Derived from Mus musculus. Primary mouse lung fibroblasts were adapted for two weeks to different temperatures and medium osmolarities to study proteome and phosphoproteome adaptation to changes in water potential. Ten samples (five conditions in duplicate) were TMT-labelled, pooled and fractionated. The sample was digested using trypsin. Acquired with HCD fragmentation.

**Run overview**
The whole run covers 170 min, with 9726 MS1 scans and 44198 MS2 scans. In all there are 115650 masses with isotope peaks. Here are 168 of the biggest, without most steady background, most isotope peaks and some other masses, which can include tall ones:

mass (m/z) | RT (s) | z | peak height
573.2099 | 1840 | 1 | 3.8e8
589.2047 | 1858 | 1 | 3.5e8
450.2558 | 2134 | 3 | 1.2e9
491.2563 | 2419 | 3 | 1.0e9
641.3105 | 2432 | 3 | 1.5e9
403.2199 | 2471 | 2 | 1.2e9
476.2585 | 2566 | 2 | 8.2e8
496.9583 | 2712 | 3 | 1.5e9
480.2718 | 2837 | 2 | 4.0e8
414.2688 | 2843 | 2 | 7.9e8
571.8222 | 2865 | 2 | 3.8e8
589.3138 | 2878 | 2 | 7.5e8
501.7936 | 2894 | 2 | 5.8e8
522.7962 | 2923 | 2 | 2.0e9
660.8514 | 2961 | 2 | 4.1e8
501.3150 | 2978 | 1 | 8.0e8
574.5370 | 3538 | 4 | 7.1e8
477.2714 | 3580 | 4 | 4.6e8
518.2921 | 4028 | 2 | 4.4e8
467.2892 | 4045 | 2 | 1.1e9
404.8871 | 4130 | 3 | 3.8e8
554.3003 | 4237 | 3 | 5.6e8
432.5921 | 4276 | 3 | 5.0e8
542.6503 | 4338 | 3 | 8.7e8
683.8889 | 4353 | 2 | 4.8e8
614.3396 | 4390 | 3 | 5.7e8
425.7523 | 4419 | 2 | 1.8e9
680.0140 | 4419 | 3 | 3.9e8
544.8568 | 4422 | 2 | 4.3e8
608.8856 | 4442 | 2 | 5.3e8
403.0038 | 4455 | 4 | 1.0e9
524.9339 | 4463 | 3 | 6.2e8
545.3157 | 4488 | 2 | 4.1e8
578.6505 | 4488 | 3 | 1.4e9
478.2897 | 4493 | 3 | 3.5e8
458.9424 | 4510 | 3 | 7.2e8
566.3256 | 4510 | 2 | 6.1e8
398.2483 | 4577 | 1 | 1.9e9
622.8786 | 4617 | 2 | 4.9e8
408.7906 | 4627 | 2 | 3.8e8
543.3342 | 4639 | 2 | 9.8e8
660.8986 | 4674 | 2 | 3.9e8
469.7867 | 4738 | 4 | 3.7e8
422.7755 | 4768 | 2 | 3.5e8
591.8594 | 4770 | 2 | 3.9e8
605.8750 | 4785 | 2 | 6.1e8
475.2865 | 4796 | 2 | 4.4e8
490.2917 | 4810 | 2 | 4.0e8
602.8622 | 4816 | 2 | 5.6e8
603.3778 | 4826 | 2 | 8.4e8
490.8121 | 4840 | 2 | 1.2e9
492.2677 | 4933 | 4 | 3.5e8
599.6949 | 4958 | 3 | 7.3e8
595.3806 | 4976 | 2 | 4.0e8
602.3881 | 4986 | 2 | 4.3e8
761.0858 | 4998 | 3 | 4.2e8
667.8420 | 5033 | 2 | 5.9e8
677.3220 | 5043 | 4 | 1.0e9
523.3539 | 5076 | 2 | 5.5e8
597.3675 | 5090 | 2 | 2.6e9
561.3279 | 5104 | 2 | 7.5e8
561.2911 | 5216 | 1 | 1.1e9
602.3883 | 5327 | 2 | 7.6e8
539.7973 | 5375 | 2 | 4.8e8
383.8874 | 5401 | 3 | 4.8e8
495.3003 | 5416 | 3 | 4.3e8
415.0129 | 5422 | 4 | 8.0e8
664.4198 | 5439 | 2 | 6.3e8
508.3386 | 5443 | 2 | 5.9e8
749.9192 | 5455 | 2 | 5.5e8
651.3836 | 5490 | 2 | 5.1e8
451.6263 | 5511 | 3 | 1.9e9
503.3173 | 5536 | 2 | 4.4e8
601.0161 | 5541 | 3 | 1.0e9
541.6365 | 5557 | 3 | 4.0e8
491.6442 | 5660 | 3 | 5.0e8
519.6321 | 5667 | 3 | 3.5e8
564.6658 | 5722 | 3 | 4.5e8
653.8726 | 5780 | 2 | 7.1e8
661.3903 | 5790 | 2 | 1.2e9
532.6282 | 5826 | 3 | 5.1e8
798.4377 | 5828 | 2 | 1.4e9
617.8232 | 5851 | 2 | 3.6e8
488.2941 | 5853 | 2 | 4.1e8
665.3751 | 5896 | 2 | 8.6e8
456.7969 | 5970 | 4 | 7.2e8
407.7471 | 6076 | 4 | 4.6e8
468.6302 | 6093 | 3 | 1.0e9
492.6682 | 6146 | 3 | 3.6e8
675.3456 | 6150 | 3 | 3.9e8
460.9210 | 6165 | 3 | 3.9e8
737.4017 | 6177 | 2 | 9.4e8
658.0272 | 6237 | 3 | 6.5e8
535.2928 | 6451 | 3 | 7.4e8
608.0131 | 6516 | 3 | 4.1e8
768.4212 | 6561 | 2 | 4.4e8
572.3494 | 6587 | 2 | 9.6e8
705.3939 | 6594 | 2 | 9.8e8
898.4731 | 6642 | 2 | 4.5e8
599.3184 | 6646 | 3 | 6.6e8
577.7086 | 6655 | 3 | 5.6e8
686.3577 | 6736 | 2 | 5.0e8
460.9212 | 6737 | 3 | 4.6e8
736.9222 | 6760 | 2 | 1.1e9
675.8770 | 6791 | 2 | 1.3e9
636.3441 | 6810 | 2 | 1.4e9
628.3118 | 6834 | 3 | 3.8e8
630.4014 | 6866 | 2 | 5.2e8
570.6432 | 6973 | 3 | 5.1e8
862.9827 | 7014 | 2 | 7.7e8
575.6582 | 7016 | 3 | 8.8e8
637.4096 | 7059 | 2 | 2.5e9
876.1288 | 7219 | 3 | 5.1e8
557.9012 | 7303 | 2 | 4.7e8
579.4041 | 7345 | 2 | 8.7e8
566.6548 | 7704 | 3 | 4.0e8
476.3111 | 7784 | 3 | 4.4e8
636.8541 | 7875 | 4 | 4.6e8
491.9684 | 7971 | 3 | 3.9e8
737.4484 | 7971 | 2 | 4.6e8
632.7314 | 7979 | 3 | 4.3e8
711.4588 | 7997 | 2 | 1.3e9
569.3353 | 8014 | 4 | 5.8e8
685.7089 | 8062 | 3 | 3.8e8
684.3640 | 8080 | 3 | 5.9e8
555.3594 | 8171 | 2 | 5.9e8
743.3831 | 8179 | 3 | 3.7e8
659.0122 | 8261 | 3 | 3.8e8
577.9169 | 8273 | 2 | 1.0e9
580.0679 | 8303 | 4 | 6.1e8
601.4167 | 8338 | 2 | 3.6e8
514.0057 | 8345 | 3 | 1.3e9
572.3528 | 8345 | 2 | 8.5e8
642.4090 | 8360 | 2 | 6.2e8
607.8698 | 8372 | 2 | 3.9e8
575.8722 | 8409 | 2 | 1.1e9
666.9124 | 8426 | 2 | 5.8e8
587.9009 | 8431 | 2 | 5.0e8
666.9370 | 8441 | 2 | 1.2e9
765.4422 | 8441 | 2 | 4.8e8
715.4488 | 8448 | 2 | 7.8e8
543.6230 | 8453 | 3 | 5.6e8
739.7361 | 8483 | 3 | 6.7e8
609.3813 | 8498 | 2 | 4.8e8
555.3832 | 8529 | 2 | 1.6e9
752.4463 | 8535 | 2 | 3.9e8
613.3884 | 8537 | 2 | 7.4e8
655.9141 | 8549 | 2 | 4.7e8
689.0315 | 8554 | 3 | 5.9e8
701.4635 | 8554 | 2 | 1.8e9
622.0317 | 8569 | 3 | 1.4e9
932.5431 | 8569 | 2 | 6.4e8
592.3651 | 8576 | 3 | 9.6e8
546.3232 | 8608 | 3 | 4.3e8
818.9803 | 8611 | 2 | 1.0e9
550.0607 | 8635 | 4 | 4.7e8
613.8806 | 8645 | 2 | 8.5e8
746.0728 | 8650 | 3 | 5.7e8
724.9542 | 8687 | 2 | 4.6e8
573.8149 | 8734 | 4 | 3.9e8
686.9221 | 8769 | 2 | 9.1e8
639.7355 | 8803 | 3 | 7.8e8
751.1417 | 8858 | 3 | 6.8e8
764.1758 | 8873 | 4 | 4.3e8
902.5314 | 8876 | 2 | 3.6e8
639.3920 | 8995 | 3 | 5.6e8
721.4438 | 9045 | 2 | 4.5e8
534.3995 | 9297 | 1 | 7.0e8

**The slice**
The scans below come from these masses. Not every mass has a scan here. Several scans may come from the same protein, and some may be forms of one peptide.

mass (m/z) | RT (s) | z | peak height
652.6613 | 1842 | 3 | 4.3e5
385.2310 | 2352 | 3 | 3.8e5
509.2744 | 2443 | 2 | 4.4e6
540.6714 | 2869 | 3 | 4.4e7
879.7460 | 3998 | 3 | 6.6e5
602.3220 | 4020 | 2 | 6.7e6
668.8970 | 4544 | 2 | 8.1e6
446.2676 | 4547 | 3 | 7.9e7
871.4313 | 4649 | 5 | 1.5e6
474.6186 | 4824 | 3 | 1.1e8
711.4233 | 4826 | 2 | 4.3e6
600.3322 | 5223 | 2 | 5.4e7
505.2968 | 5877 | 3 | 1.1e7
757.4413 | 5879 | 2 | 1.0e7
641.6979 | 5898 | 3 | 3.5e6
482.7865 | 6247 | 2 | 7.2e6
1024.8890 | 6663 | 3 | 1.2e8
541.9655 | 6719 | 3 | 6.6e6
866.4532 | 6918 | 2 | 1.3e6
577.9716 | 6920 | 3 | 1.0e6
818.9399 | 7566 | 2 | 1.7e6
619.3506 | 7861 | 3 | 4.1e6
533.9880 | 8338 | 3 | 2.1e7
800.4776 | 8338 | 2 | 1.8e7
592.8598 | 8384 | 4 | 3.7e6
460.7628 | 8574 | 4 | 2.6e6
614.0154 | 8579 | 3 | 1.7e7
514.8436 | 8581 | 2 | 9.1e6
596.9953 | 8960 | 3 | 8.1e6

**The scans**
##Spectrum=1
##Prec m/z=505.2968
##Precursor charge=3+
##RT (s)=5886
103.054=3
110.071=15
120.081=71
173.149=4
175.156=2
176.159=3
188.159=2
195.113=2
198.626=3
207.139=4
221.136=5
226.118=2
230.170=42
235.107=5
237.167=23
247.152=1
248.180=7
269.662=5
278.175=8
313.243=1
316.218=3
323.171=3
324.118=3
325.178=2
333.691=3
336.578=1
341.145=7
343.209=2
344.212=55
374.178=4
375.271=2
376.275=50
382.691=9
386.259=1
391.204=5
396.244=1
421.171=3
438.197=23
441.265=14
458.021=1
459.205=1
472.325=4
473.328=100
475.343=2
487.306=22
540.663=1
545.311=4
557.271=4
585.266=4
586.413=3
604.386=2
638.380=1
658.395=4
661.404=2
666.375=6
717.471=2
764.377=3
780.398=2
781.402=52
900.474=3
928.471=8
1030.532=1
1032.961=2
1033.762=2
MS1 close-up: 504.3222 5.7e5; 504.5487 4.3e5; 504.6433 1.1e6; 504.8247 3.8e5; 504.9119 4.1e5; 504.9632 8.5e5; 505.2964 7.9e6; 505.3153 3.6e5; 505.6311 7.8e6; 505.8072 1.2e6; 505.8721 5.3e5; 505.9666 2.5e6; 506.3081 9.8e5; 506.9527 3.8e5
Putative peptide: (tmt)-NPPQDFLPK(tmt) - 0.99
From: MICOS complex subunit Mic27 (Apool, Q78IK4)
Fragment ions:
473.33 → y2+
120.08 → imm(F)
344.21 → b1+
781.40 → b5+
376.28 → y1+
230.17 → cleaved tag
237.17 → y2++
438.20 → internal-PPQD
441.27 → b2+
928.47 → b6+
341.15 → internal-PQD
666.38 → b4+
585.27 → internal-PPQDF
900.47 → a6+
764.38 → b5-NH3+
316.22 → a1+
586.41 → y3+
323.17 → internal-PPQ
226.12 → internal-PQ
195.11 → internal-PP
638.38 → a4+
Probable second peptide in the scan: (tmt)-VSELHLEVK(tmt) (3+), giving y2+ 475.34, b3+ 545.31, y3+ 604.39, b4+ 658.40, y4+ 717.47

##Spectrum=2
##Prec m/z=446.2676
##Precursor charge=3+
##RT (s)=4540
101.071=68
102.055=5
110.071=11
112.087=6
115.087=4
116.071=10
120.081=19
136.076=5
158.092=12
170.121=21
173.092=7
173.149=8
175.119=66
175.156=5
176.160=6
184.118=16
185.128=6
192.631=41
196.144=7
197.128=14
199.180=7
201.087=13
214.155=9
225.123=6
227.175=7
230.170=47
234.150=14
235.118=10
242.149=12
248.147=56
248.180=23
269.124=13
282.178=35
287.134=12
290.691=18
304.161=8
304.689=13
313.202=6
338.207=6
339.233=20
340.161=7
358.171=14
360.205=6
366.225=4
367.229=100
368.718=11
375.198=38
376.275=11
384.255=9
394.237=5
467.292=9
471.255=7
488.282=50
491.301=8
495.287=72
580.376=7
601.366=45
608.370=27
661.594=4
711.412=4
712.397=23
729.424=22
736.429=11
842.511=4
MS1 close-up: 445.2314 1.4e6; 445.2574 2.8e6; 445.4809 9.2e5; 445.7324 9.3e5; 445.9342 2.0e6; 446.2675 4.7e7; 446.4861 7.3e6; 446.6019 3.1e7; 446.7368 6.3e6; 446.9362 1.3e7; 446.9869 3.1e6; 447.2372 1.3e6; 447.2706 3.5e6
Putative peptide: (tmt)-HQLQLLAER - 0.99
From: Glutamine--tRNA ligase (Qars1, Q8BML9)
Fragment ions:
367.23 → b1+
495.29 → b2+
101.07 → imm(Q)
175.12 → y1+
248.15 → b2++
488.28 → y4+
230.17 → cleaved tag
601.37 → y5+
375.20 → y3+
608.37 → b3+
712.40 → y6-NH3+
729.42 → y6+
339.23 → a1+
184.12 → b1++
358.17 → y3-NH3+
304.69 → b3++
201.09 → internal-AE
158.09 → y1-NH3+
242.15 → internal-QL
287.13 → y2-NH3+
368.72 → b4++
110.07 → imm(H)
736.43 → b4+
214.16 → internal-QL-CO
467.29 → a2+
304.16 → y2+
173.09 → internal-AE-CO
580.38 → a3+
471.26 → y4-NH3+
199.18 → internal-LL-CO
227.18 → internal-LL
360.21 → b4-NH3++
112.09 → imm(R-NH3)
185.13 → internal-LA
102.06 → imm(E)
842.51 → y7+
711.41 → y6-H2O+

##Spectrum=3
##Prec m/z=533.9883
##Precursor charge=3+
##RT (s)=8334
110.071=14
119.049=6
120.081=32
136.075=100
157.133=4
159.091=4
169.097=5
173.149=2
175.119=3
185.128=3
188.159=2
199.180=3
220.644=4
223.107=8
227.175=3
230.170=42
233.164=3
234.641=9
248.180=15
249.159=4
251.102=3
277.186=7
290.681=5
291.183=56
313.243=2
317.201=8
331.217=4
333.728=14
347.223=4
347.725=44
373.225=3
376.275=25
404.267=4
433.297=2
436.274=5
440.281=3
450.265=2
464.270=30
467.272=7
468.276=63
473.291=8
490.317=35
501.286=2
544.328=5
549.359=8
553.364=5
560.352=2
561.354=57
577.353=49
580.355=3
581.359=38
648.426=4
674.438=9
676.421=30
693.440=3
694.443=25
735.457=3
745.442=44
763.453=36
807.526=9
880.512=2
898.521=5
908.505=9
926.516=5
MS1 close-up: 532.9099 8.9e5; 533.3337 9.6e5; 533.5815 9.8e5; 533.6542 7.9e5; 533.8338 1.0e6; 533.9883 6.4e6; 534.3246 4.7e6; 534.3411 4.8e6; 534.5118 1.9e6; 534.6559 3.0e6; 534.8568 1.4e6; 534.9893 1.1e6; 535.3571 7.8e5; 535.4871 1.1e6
Putative peptide: (tmt)-SFLVSYIANK(tmt) - 0.99
From: Glutamine--tRNA ligase (Qars1, Q8BML9)
Fragment ions:
136.08 → imm(Y)
561.35 → y3+
577.35 → b3+
745.44 → b5-H2O+
230.17 → cleaved tag
763.45 → b5+
490.32 → y2+
120.08 → imm(F)
464.27 → b2+
676.42 → b4+
376.28 → y1+
908.51 → b6-H2O+
674.44 → y4+
549.36 → a3+
317.20 → b1+
223.11 → internal-SY-CO
473.29 → y2-NH3+
926.52 → b6+
898.52 → a6+
544.33 → y3-NH3+
436.27 → a2+
157.13 → internal-IA-CO
648.43 → a4+
251.10 → internal-SY
185.13 → internal-IA
735.46 → a5+

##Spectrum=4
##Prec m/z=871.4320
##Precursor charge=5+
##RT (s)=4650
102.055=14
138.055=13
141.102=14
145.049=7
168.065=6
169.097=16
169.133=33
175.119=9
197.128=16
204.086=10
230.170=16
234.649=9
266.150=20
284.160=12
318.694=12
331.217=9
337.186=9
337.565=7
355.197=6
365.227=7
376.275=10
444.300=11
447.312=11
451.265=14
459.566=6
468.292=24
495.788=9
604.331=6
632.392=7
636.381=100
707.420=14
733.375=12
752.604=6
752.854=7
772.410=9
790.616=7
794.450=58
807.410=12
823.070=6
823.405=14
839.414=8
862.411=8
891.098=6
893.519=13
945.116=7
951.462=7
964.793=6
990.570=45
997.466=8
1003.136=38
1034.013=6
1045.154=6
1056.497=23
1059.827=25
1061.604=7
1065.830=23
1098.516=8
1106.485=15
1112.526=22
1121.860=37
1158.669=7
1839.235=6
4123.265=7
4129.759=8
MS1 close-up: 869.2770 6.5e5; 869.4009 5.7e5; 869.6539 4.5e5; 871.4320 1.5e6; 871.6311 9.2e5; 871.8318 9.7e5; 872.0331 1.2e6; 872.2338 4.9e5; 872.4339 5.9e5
Putative peptide: (tmt)-TLC(cam)EEEDEGHIRPQQAAARPSSAEDTSPAPVSAPAPPVR - 0.90
From: EH domain-binding protein 1-like protein 1 (Ehbp1l1, Q99MS7)
Fragment ions:
636.38 → y6+
794.45 → y8+
990.57 → y10+
1003.14 → b25+++
1121.86 → b29+++
169.13 → internal-PV-CO
468.29 → y4+
1065.83 → b27+++
266.15 → internal-PAP
169.10 → internal-PA
230.17 → cleaved tag
197.13 → internal-PV
1106.49 → b7+
141.10 → internal-PA-CO
707.42 → y7+
451.27 → y4-NH3+
102.06 → imm(E)
893.52 → y9+
318.69 → y6++
284.16 → internal-PVS
733.38 → b4+
444.30 → b2+
175.12 → y1+
331.22 → b1+
234.65 → y4++
495.79 → y10++
337.19 → internal-APAP
862.41 → b5+
1158.67 → y12+
1061.60 → y11+
964.79 → b24+++
604.33 → b3+
355.20 → internal-APVS

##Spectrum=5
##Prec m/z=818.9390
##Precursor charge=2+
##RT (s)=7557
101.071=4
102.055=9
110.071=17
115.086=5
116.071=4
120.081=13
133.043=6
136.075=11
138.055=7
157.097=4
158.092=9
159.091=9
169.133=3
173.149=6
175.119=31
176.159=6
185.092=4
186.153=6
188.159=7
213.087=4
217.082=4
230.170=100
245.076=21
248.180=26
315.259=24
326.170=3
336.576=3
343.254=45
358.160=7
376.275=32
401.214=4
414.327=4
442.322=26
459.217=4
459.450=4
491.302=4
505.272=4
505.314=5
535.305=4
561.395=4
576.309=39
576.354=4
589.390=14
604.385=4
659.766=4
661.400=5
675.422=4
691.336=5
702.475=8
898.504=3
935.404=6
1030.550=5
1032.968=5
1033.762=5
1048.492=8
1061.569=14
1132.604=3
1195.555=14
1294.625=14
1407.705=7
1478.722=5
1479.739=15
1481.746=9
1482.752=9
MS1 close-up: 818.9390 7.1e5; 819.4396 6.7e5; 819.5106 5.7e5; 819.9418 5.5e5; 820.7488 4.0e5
Putative peptide: (tmt)-LVFLDEDASSGVR - 0.99
From: Protein FAM135A (Fam135a, Q6NS59)
Fragment ions:
230.17 → cleaved tag
343.25 → b1+
576.31 → y6+
175.12 → y1+
442.32 → b2+
315.26 → a1+
245.08 → internal-DE
1294.63 → y12+
1195.56 → y11+
1061.57 → b7+
589.39 → b3+
120.08 → imm(F)
102.06 → imm(E)
158.09 → y1-NH3+
702.48 → b4+
1048.49 → y10+
358.16 → internal-LDE
935.40 → y9+
691.34 → y7+
561.40 → a3+
401.21 → y4-NH3+
217.08 → internal-DE-CO
157.10 → internal-GV
414.33 → a2+
505.27 → y5+
1132.60 → b8+

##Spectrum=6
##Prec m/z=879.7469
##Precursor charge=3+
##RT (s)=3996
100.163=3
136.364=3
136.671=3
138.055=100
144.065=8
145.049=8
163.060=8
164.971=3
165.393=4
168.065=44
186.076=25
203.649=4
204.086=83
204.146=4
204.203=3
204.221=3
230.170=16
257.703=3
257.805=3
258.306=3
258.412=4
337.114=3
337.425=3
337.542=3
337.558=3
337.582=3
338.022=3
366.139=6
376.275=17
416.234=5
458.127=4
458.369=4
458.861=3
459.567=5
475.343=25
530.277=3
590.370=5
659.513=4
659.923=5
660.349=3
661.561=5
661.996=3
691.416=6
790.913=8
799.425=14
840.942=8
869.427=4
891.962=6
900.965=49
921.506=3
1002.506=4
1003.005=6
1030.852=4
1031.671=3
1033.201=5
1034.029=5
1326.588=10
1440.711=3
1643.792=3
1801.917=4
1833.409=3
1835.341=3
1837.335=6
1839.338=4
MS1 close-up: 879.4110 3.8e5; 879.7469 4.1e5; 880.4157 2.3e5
Putative peptide: (tmt)-GENFTETDVK(tmt) carrying about 1038 Da of N-glycan of unsettled composition, taking the precursor as the M+1 isotope peak - 0.90
From: Major prion protein (Prnp, P04925)
Fragment ions:
138.06 → ox HexNAc fragment
204.09 → ox HexNAc
900.97 → Y1++
168.07 → ox HexNAc-2H2O
186.08 → ox HexNAc-H2O
475.34 → y2+
376.28 → y1+
230.17 → cleaved tag
799.43 → Y0++
144.07 → ox HexNAc fragment
691.42 → y4+
1003.01 → Y2++ isotope
366.14 → ox HexHexNAc
416.23 → b2+
590.37 → y3+
1002.51 → Y2++
530.28 → b3+
921.51 → y6+

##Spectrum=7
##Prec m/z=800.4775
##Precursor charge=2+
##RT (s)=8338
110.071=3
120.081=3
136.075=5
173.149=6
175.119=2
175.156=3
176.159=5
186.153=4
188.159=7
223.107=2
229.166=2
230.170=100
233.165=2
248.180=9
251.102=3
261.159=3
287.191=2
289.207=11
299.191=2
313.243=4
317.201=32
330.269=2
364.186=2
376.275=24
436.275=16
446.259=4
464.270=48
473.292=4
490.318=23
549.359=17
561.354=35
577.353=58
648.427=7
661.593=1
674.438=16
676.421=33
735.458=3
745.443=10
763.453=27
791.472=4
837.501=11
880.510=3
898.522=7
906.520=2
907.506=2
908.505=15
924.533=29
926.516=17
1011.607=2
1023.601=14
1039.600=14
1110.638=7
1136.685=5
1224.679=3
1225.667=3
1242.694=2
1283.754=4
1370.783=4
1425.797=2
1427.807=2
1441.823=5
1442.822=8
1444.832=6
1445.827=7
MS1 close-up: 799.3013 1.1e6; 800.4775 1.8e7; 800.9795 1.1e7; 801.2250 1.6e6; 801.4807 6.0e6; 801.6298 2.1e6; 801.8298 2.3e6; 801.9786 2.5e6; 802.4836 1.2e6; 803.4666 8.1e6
Same neutral mass as scan 3, at another charge and at about the same time. The peaks in common include scan 3's b3+, b4+, b5+, b6+, y1+, y2+, y3+ and y4+.
Putative peptide: (tmt)-SFLVSYIANK(tmt) - 0.99
From: Glutamine--tRNA ligase (Qars1, Q8BML9)
Fragment ions:
230.17 → cleaved tag
577.35 → b3+
464.27 → b2+
561.35 → y3+
676.42 → b4+
317.20 → b1+
924.53 → y6+
763.45 → b5+
376.28 → y1+
490.32 → y2+
926.52 → b6+
549.36 → a3+
436.28 → a2+
674.44 → y4+
908.51 → b6-H2O+
1023.60 → y7+
1039.60 → b7+
837.50 → y5+
289.21 → a1+
745.44 → b5-H2O+
898.52 → a6+
648.43 → a4+
1110.64 → b8+
1136.69 → y8+
136.08 → imm(Y)
446.26 → b2-H2O+
473.29 → y2-NH3+
1283.75 → y9+
791.47 → p-H2O++
120.08 → imm(F)
1224.68 → b9+
251.10 → internal-SY
261.16 → internal-FL
735.46 → a5+
364.19 → internal-SYI
1011.61 → a7+
907.51 → y6-NH3+
233.17 → internal-FL-CO
223.11 → internal-SY-CO
906.52 → y6-H2O+

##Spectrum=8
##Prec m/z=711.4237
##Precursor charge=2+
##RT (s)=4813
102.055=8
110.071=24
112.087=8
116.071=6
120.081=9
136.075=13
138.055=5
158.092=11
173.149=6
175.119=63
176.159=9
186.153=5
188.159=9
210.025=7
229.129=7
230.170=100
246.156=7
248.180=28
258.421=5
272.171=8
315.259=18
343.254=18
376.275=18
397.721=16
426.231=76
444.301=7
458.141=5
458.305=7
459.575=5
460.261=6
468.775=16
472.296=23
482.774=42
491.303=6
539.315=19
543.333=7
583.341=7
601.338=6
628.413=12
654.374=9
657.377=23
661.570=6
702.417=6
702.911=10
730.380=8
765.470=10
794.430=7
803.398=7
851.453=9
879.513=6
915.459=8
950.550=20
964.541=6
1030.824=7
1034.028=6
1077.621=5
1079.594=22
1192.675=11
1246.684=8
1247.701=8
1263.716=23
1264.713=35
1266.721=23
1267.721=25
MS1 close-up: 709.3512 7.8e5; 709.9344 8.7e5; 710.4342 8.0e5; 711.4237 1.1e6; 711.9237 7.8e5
Putative peptide: (tmt)-LEANHGLLVAR - 0.99
From: Caveolae-associated protein 3 (Cavin3, Q91VJ2)
Fragment ions:
230.17 → cleaved tag
426.23 → b6++
175.12 → y1+
482.77 → b7++
110.07 → imm(H)
472.30 → b2+
657.38 → b4+
1079.59 → y10+
950.55 → y9+
539.32 → b8++
315.26 → a1+
343.25 → b1+
397.72 → b5++
628.41 → y6+
158.09 → y1-NH3+
702.91 → p-NH3++
765.47 → y7+
851.45 → b6+
102.06 → imm(E)
112.09 → imm(R-NH3)
794.43 → b5+
444.30 → a2+
458.31 → y4+
246.16 → y2+
543.33 → b3+
229.13 → y2-NH3+
879.51 → y8+
964.54 → b7+
702.42 → p-H2O++
1077.62 → b8+

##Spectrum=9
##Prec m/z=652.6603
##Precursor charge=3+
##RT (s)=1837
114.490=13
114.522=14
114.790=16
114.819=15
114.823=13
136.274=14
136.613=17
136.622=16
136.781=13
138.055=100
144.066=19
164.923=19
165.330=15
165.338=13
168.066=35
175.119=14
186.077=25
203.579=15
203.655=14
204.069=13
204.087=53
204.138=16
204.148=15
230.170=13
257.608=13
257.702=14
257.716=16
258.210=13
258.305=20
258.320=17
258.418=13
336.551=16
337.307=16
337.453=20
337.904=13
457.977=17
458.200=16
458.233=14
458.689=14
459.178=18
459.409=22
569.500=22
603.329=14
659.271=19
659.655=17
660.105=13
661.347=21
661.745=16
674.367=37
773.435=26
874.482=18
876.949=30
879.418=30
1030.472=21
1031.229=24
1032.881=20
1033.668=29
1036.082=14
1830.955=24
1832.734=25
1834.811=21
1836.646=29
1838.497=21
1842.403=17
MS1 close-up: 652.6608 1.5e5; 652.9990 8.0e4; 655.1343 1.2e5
Putative peptide: no peptide assigned

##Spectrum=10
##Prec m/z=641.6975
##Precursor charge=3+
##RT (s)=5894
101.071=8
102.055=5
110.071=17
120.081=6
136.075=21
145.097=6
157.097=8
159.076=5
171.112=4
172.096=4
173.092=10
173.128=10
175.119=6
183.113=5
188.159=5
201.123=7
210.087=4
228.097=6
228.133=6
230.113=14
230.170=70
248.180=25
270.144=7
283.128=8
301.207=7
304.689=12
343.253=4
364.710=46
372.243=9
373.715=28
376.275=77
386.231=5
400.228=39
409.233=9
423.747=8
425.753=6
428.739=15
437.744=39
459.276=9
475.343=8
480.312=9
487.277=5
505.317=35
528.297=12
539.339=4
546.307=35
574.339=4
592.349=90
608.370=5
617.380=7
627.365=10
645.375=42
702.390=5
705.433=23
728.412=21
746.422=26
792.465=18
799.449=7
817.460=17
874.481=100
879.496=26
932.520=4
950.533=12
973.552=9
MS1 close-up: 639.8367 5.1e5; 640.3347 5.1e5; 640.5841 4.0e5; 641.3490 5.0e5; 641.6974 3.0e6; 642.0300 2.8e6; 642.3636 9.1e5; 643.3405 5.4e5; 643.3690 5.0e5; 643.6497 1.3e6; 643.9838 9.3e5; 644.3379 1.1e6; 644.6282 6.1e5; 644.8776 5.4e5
Putative peptide: (tmt)-AASSVTAGVASSLSEK(tmt) - 0.99
From: Protein NEDD1 (Nedd1, P33215)
Fragment ions:
874.48 → b8+
592.35 → y3+
376.28 → y1+
230.17 → cleaved tag
645.38 → b5+
546.31 → b4+
505.32 → y2+
746.42 → b6+
879.50 → y6+
705.43 → y4+
728.41 → b6-H2O+
792.47 → y5+
817.46 → b7+
230.11 → internal-TAG
528.30 → b4-H2O+
950.53 → y7+
173.09 → internal-TA
173.13 → internal-VT-CO
627.37 → b5-H2O+
459.28 → b3+
973.55 → b9+
372.24 → b2+
157.10 → internal-GV
799.45 → b7-H2O+
617.38 → a5+
301.21 → b1+
201.12 → internal-VT
145.10 → internal-TA-CO
228.13 → internal-AGV
183.11 → internal-VT-H2O
102.06 → imm(E)
159.08 → internal-AS
574.34 → y3-H2O+
932.52 → y7-H2O+
171.11 → internal-VA

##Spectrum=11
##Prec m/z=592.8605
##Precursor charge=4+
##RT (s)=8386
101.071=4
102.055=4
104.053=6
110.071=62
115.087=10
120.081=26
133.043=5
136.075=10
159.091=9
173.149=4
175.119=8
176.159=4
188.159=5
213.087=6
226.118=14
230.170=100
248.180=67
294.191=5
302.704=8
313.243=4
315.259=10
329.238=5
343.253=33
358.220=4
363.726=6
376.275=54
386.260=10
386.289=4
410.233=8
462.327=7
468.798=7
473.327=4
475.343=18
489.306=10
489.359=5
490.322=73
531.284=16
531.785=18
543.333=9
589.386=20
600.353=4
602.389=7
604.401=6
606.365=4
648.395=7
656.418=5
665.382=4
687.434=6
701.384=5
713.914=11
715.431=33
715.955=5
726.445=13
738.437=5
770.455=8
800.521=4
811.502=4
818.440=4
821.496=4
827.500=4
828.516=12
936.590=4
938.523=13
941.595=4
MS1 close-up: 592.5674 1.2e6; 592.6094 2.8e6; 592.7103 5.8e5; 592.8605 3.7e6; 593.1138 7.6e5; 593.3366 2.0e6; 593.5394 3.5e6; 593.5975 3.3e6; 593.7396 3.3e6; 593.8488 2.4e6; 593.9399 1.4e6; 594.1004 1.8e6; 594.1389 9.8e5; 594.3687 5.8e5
Putative peptide: (tmt)-LFPQLLMK(tmt)PDHNVK(tmt) as its M+1 isotope - 0.99
From: Protein FAM135A (Fam135a, Q6NS59)
Fragment ions:
230.17 → cleaved tag
490.32 → b2+
110.07 → imm(H)
376.28 → y1+
715.43 → b4+
343.25 → b1+
120.08 → imm(F)
589.39 → y3+
475.34 → y2+
226.12 → internal-PQ
726.45 → y4+
938.52 → y6+
828.52 → b5+
713.91 → y8++
489.31 → internal-MK(tmt)
315.26 → a1+
770.46 → y9++
602.39 → internal-LMK(tmt)
462.33 → a2+
648.40 → y7++
213.09 → internal-PD
363.73 → y4++
687.43 → a4+
104.05 → imm(M)
701.38 → internal-MK(tmt)PD
821.50 → b10++
101.07 → imm(Q)
800.52 → a5+
941.60 → b6+

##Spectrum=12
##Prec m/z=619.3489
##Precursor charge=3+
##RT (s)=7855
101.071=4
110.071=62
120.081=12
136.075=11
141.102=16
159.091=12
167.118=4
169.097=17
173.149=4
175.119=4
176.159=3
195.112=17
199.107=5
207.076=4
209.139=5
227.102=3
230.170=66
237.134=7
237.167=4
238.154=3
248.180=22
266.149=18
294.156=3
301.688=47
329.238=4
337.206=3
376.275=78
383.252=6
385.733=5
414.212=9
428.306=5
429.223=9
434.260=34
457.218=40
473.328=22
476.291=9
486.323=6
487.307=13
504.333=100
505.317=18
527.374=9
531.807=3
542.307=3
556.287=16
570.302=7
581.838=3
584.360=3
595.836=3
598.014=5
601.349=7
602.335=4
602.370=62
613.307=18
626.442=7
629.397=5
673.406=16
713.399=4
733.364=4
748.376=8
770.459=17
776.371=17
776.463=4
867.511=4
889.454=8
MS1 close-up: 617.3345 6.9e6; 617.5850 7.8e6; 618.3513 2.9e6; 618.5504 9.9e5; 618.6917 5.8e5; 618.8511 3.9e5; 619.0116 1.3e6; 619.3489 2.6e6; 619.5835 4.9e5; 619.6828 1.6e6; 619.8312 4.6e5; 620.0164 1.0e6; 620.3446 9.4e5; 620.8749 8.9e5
Putative peptide: (tmt)-RLFFWM(ox)QEPK(tmt) - 0.70
From: Proteasomal ubiquitin receptor ADRM1 (Adrm1, Q9JKV1), if the peptide is right
Fragment ions:
376.28 → y1+
230.17 → cleaved tag
602.37 → y3+
301.69 → y3++
473.33 → y2+
159.09 → imm(W)
120.08 → imm(F)
629.40 → b3-NH3+
598.01 → p-CH4SO+++
776.46 → b4-NH3+
713.40 → y4-NH3+
237.17 → y2++
101.07 → imm(Q)
584.36 → y3-H2O+

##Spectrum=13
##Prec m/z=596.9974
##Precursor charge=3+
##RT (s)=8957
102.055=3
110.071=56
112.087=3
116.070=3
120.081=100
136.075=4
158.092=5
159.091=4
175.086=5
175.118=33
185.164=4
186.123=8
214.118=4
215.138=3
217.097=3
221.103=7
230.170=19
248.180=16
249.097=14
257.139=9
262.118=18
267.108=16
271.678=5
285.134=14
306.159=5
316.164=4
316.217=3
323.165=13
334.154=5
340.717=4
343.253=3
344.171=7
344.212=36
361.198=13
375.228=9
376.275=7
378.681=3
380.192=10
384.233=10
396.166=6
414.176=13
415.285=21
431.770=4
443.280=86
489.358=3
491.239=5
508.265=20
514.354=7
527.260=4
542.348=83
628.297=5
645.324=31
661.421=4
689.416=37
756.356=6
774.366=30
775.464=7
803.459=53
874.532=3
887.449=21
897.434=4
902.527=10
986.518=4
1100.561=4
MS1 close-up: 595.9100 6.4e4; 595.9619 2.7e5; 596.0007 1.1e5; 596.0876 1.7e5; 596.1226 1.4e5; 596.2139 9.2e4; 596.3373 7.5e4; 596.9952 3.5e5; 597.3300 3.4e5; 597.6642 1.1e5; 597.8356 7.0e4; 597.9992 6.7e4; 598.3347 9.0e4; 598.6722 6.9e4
Putative peptide: (tmt)-NVVFNVIEHFWR - 0.99
From: Synaptosomal-associated protein 47 (Snap47, Q8R570)
Fragment ions:
120.08 → imm(F)
443.28 → b2+
542.35 → b3+
110.07 → imm(H)
803.46 → b5+
689.42 → b4+
344.21 → b1+
175.12 → y1+
645.32 → y4+
774.37 → y5+
887.45 → y6+
415.29 → a2+
508.27 → y3+
230.17 → cleaved tag
262.12 → internal-FN
267.11 → internal-EH
249.10 → internal-EH-H2O
285.13 → internal-HF
323.17 → y4++
414.18 → internal-EHF
361.20 → y2+
902.53 → b6+
380.19 → internal-IEH
257.14 → internal-HF-CO
186.12 → internal-NV-CO
344.17 → y2-NH3+
775.46 → a5+
514.35 → a3+
756.36 → y5-H2O+
396.17 → internal-EHF-H2O
306.16 → internal-FW-CO
491.24 → y3-NH3+
334.15 → internal-FW
628.30 → y4-NH3+
158.09 → y1-NH3+
986.52 → y7+
661.42 → a4+
159.09 → imm(W)
1100.56 → y8+
214.12 → internal-NV
527.26 → internal-IEHF
316.22 → a1+
874.53 → a6+
378.68 → y5-H2O++
112.09 → imm(R-NH3)
102.06 → imm(E)

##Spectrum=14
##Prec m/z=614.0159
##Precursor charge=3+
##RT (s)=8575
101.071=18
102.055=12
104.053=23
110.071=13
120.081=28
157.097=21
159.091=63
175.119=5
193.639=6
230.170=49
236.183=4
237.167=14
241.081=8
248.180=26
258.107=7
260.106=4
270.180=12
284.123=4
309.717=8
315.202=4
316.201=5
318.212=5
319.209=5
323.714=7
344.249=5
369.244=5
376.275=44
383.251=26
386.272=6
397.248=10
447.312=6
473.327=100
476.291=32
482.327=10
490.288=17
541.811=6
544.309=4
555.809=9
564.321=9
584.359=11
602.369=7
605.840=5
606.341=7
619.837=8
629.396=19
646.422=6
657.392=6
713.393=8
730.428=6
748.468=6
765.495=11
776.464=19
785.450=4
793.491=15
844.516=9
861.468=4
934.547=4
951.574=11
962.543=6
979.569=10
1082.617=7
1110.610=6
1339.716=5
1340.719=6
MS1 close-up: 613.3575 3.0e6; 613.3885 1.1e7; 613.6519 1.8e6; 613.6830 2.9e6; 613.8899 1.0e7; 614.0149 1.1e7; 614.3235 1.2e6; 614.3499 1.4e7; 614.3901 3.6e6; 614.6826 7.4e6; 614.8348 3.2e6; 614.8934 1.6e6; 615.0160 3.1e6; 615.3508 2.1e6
Putative peptide: (tmt)-RLFFWMQEPK(tmt) - 0.99
From: Proteasomal ubiquitin receptor ADRM1 (Adrm1, Q9JKV1)
Fragment ions:
473.33 → y2+
159.09 → imm(W)
230.17 → cleaved tag
376.28 → y1+
120.08 → imm(F)
104.05 → imm(M)
629.40 → b3-NH3+
776.46 → b4-NH3+
101.07 → imm(Q)
490.29 → b5++
793.49 → b4+
237.17 → y2++
102.06 → imm(E)
584.36 → y3-H2O+
765.50 → a4+
951.57 → a5+
397.25 → b4++
482.33 → b2-NH3+
979.57 → b5+
555.81 → b6++
619.84 → b7++
1082.62 → a6+
602.37 → y3+
258.11 → internal-QE
323.71 → b3++
193.64 → b1++
386.27 → b1+
730.43 → y4+
962.54 → b5-NH3+
1110.61 → b6+
646.42 → b3+
861.47 → y5+
260.11 → internal-MQ
315.20 → b3-NH3++

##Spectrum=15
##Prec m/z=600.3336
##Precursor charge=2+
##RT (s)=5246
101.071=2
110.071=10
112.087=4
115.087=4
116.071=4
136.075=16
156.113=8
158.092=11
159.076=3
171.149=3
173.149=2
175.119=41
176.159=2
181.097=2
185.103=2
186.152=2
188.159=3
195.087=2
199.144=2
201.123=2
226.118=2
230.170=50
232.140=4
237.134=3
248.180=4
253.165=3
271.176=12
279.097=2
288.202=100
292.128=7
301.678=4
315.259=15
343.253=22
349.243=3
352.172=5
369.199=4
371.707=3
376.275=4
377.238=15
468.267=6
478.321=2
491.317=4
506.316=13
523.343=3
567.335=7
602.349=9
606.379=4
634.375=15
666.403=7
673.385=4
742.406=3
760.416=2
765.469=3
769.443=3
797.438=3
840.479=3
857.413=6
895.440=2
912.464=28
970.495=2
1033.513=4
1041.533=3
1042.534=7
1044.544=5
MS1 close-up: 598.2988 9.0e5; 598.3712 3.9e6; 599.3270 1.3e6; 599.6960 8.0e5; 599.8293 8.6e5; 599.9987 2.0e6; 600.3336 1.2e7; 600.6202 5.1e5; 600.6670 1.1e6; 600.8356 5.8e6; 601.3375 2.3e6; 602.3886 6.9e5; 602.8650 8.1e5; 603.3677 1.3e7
Putative peptide: (tmt)-IYQYDLR - 0.98
From: Protein NEDD1 (Nedd1, P33215)
Fragment ions:
288.20 → y2+
230.17 → cleaved tag
175.12 → y1+
912.46 → b5+
343.25 → b1+
136.08 → imm(Y)
315.26 → a1+
634.38 → b3+
506.32 → b2+
271.18 → y2-NH3+
158.09 → y1-NH3+
292.13 → internal-YQ
857.41 → y6+
112.09 → imm(R-NH3)
606.38 → a3+
797.44 → b4+
769.44 → a4+
478.32 → a2+
101.07 → imm(Q)
279.10 → internal-YD
895.44 → b5-NH3+

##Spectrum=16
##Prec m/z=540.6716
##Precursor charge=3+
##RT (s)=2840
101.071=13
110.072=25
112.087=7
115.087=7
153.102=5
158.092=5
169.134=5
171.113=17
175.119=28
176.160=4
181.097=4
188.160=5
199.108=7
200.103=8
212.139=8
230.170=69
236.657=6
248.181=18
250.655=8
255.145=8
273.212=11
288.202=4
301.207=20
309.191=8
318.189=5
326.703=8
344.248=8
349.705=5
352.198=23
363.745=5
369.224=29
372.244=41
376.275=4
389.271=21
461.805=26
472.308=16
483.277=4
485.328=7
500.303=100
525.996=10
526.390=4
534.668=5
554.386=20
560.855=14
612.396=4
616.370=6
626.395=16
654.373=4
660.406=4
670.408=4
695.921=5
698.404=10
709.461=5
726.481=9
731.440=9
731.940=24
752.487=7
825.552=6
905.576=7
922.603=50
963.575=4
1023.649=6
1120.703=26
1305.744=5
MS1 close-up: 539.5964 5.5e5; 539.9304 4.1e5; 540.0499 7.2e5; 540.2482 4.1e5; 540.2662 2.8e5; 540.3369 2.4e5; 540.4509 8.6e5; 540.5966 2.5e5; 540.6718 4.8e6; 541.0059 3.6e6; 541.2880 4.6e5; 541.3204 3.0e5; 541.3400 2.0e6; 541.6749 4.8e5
Putative peptide: (tmt)-AAQPTPVK(tmt)PPR - 0.99
From: Caveolae-associated protein 3 (Cavin3, Q91VJ2)
Fragment ions:
500.30 → b3+
230.17 → cleaved tag
922.60 → y6+
372.24 → b2+
369.22 → y3+
175.12 → y1+
1120.70 → y8+
461.81 → y6++
352.20 → y3-NH3+
301.21 → b1+
554.39 → internal-PVK(tmt)
171.11 → internal-PT-CO
626.40 → b8++
472.31 → a3+
560.86 → y8++
101.07 → imm(Q)
273.21 → a1+
698.40 → b5+
726.48 → y4+
255.15 → y2-NH3+
200.10 → internal-AQ
344.25 → a2+
905.58 → y6-NH3+
199.11 → internal-PT
752.49 → internal-PTPVK(tmt)
112.09 → imm(R-NH3)
1023.65 → y7+
616.37 → y9-NH3++
825.55 → y5+
534.67 → p-H2O+++
363.75 → y4++
158.09 → y1-NH3+
709.46 → y4-NH3+
483.28 → b3-NH3+
670.41 → a5+
660.41 → y10++
181.10 → internal-PT-H2O

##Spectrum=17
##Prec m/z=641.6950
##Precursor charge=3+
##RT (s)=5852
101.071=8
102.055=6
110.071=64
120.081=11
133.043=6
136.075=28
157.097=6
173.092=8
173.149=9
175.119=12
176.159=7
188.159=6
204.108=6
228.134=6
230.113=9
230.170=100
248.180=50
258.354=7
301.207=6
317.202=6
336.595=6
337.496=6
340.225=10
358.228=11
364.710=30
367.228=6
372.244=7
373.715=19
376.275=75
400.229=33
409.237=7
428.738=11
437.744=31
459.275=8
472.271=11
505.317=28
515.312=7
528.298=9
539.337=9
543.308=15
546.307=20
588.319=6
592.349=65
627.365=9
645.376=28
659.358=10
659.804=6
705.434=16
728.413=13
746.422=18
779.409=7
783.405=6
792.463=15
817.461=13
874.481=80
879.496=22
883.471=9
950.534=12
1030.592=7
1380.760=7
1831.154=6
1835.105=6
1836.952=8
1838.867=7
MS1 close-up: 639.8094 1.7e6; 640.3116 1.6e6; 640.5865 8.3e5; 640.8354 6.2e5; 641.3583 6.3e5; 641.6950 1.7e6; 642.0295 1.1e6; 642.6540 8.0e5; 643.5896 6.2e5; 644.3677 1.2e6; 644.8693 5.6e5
Same precursor as scan 10. The peaks in common include that scan's b8+, y1+, y2+, y3+, y4+, y5+, y6+ and y7+.
Putative peptide: (tmt)-AASSVTAGVASSLSEK(tmt) - 0.99
From: Protein NEDD1 (Nedd1, P33215)
Fragment ions:
230.17 → cleaved tag
874.48 → b8+
376.28 → y1+
592.35 → y3+
505.32 → y2+
645.38 → b5+
879.50 → y6+
546.31 → b4+
746.42 → b6+
705.43 → y4+
792.46 → y5+
728.41 → b6-H2O+
817.46 → b7+
950.53 → y7+
627.37 → b5-H2O+
230.11 → internal-TAG
528.30 → b4-H2O+
459.28 → b3+
173.09 → internal-TA
372.24 → b2+
157.10 → internal-GV
301.21 → b1+
228.13 → internal-AGV
102.06 → imm(E)

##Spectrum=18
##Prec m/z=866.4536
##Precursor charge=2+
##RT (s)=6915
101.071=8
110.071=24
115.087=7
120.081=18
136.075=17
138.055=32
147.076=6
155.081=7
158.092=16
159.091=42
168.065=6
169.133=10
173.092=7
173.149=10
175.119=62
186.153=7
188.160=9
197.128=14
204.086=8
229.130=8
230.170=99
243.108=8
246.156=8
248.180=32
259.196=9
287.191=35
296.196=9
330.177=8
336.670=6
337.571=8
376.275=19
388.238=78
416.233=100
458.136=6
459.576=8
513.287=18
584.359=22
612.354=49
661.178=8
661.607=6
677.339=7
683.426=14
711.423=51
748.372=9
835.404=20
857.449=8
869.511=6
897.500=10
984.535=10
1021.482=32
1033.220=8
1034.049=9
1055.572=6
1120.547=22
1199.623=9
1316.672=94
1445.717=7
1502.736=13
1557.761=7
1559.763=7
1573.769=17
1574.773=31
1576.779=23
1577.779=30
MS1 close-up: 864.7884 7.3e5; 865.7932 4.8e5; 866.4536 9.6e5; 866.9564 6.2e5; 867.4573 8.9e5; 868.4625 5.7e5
Putative peptide: (tmt)-GEPVVWSASGWTAR - 0.99
From: Peptide deformylase, mitochondrial (Pdf, S4R2K0)
Fragment ions:
416.23 → b2+
230.17 → cleaved tag
1316.67 → y12+
388.24 → a2+
175.12 → y1+
711.42 → b5+
612.35 → b4+
159.09 → imm(W)
287.19 → b1+
1021.48 → y9+
1120.55 → y10+
584.36 → a4+
835.40 → y8+
513.29 → b3+
158.09 → y1-NH3+
197.13 → internal-PV
683.43 → a5+
897.50 → b6+
169.13 → internal-PV-CO
984.54 → b7+
748.37 → y7+
259.20 → a1+
296.20 → internal-PVV
1199.62 → b10+
330.18 → y3-NH3+
857.45 → p-H2O++
246.16 → y2+
229.13 → y2-NH3+
155.08 → internal-TA-H2O
173.09 → internal-TA
1445.72 → y13+
677.34 → y6+
1055.57 → b8+
869.51 → a6+

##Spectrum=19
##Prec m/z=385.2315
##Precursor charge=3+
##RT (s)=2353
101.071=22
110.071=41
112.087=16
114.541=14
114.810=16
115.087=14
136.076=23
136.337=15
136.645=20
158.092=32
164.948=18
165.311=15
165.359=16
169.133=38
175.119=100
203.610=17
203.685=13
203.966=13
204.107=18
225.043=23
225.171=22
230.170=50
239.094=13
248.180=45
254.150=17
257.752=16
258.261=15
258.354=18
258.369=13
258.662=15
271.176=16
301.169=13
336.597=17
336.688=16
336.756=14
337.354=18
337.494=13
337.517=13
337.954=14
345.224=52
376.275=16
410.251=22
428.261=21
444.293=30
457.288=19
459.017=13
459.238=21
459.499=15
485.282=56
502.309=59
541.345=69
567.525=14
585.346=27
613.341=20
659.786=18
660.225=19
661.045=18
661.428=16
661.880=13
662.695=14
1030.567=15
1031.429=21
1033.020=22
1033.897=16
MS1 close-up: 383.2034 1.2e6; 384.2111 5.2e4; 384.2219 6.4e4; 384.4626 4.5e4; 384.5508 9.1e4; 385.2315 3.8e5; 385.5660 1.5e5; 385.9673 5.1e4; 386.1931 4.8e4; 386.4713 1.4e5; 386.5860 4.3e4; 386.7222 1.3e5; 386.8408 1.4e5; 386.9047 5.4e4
Putative peptide: RLASGQPVGLR - 0.99
From: Glutamine--tRNA ligase (Qars1, Q8BML9)
Fragment ions:
175.12 → y1+
541.35 → y5+
485.28 → b5+
345.22 → y3+
158.09 → y1-NH3+
444.29 → y4+
585.35 → a6+
410.25 → b4-H2O+
101.07 → imm(Q)
428.26 → b4+
613.34 → b6+
457.29 → a5+
254.15 → internal-PVG
271.18 → y5++
112.09 → imm(R-NH3)

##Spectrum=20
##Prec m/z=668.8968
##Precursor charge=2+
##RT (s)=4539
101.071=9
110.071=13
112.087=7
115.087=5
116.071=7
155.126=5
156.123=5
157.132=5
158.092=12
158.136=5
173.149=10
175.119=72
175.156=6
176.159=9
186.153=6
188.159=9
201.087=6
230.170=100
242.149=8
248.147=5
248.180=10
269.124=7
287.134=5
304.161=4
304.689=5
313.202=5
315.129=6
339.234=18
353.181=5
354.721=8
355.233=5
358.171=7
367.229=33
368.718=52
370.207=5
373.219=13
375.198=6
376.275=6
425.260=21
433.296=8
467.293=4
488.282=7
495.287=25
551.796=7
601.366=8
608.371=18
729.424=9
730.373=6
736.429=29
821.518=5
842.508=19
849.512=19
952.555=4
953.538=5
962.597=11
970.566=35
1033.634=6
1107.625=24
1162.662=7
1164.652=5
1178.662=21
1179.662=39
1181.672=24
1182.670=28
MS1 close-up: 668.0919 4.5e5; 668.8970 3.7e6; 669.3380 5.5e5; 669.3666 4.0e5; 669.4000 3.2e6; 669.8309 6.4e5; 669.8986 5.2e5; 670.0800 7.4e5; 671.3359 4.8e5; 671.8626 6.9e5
The same neutral mass as scan 2, at another charge and at about the same time. The peaks in common include that scan's b4++, y1+, y2+, y3+, y4+, y5+, y6+ and y7+.
Putative peptide: (tmt)-HQLQLLAER - 0.99
From: Glutamine--tRNA ligase (Qars1, Q8BML9)
Fragment ions:
230.17 → cleaved tag
175.12 → y1+
368.72 → b4++
970.57 → y8+
367.23 → b1+
736.43 → b4+
495.29 → b2+
425.26 → b5++
842.51 → y7+
849.51 → b5+
608.37 → b3+
339.23 → a1+
110.07 → imm(H)
158.09 → y1-NH3+
962.60 → b6+
101.07 → imm(Q)
729.42 → y6+
242.15 → internal-QL
601.37 → y5+
488.28 → y4+
112.09 → imm(R-NH3)
358.17 → y3-NH3+
201.09 → internal-AE
375.20 → y3+
1033.63 → b7+
355.23 → internal-LQL
370.21 → internal-QLQ
287.13 → y2-NH3+
953.54 → y8-NH3+
821.52 → a5+
952.56 → y8-H2O+
467.29 → a2+
304.16 → y2+

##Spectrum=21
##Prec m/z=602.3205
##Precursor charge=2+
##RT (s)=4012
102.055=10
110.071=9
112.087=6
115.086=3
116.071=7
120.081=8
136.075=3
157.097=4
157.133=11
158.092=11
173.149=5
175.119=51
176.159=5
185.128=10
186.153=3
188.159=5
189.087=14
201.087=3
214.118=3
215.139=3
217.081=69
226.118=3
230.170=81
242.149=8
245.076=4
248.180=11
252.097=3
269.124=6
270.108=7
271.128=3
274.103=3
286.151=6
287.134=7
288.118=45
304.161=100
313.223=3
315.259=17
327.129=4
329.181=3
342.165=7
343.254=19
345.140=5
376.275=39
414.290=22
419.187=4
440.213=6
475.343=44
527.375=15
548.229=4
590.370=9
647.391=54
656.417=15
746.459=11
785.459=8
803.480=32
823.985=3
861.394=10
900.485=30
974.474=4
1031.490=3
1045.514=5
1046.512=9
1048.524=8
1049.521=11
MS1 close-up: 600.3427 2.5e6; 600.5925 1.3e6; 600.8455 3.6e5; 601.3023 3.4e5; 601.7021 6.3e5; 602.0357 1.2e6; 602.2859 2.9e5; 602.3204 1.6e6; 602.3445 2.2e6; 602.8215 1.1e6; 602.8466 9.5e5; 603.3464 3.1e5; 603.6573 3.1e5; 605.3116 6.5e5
Putative peptide: (tmt)-IALEEDER - 0.90
From: EH domain-binding protein 1-like protein 1 (Ehbp1l1, Q99MS7)
Fragment ions:
304.16 → y2+
230.17 → cleaved tag
175.12 → y1+
900.49 → b6+
414.29 → b2+
343.25 → b1+
315.26 → a1+
527.38 → b3+
656.42 → b4+
158.09 → y1-NH3+
861.39 → y7+
102.06 → imm(E)
785.46 → b5+
287.13 → y2-NH3+
112.09 → imm(R-NH3)
286.15 → y2-H2O+
548.23 → y4+
419.19 → y3+

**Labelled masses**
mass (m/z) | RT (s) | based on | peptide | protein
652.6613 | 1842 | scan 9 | not assigned | -
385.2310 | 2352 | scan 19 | RLASGQPVGLR | Qars1
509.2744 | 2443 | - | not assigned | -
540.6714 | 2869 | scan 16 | (tmt)-AAQPTPVK(tmt)PPR | Cavin3
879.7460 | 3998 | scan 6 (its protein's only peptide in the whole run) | (tmt)-GENFTETDVK(tmt) with an N-glycan of about 1038 Da, composition not settled, taking the precursor as the M+1 isotope peak | Prnp (rests on one peptide)
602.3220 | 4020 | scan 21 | (tmt)-IALEEDER | Ehbp1l1
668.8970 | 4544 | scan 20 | (tmt)-HQLQLLAER | Qars1
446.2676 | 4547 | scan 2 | (tmt)-HQLQLLAER | Qars1
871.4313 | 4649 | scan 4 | (tmt)-TLC(cam)EEEDEGHIRPQQAAARPSSAEDTSPAPVSAPAPPVR | Ehbp1l1
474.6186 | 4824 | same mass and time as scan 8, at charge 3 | (tmt)-LEANHGLLVAR | Cavin3
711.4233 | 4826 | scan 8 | (tmt)-LEANHGLLVAR | Cavin3
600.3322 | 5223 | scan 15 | (tmt)-IYQYDLR | Nedd1
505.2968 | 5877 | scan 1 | (tmt)-NPPQDFLPK(tmt) | Apool
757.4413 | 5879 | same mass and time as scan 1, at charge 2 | (tmt)-NPPQDFLPK(tmt) | Apool
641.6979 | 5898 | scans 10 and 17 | (tmt)-AASSVTAGVASSLSEK(tmt) | Nedd1
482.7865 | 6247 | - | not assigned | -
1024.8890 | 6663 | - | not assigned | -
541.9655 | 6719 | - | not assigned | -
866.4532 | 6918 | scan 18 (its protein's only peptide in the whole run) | (tmt)-GEPVVWSASGWTAR | Pdf (rests on one peptide)
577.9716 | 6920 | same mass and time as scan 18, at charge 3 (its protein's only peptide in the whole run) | (tmt)-GEPVVWSASGWTAR | Pdf (rests on one peptide)
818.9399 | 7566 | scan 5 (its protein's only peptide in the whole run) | (tmt)-LVFLDEDASSGVR | Fam135a (rests on one peptide)
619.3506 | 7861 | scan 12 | (tmt)-RLFFWM(ox)QEPK(tmt) (uncertain) | Adrm1, if the peptide is right
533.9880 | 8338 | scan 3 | (tmt)-SFLVSYIANK(tmt) | Qars1
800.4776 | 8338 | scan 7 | (tmt)-SFLVSYIANK(tmt) | Qars1
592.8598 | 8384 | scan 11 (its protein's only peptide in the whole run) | (tmt)-LFPQLLMK(tmt)PDHNVK(tmt) as its M+1 isotope | Fam135a (rests on one peptide)
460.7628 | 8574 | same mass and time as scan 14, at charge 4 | (tmt)-RLFFWMQEPK(tmt) | Adrm1
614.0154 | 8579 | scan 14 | (tmt)-RLFFWMQEPK(tmt) | Adrm1
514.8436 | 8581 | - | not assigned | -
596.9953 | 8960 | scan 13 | (tmt)-NVVFNVIEHFWR | Snap47

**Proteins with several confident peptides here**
- Scans 2, 3, 7, 19 and 20: 3 peptides of Glutamine--tRNA ligase (Qars1, Q8BML9). These scans cover residues 70-79, 133-141 and 629-639 of its 775 residues.
- Scans 4 and 21: 2 peptides of EH domain-binding protein 1-like protein 1 (Ehbp1l1, Q99MS7). These scans cover residues 219-257 and 1684-1691 of its 1716 residues.
- Scans 5 and 11: 2 peptides of Protein FAM135A (Fam135a, Q6NS59). These scans cover residues 803-816 and 923-935 of its 1506 residues.
- Scans 8 and 16: 2 peptides of Caveolae-associated protein 3 (Cavin3, Q91VJ2). These scans cover residues 109-119 and 198-208 of its 260 residues.
- Scans 10, 15 and 17: 2 peptides of Protein NEDD1 (Nedd1, P33215). These scans cover residues 272-278 and 555-570 of its 660 residues.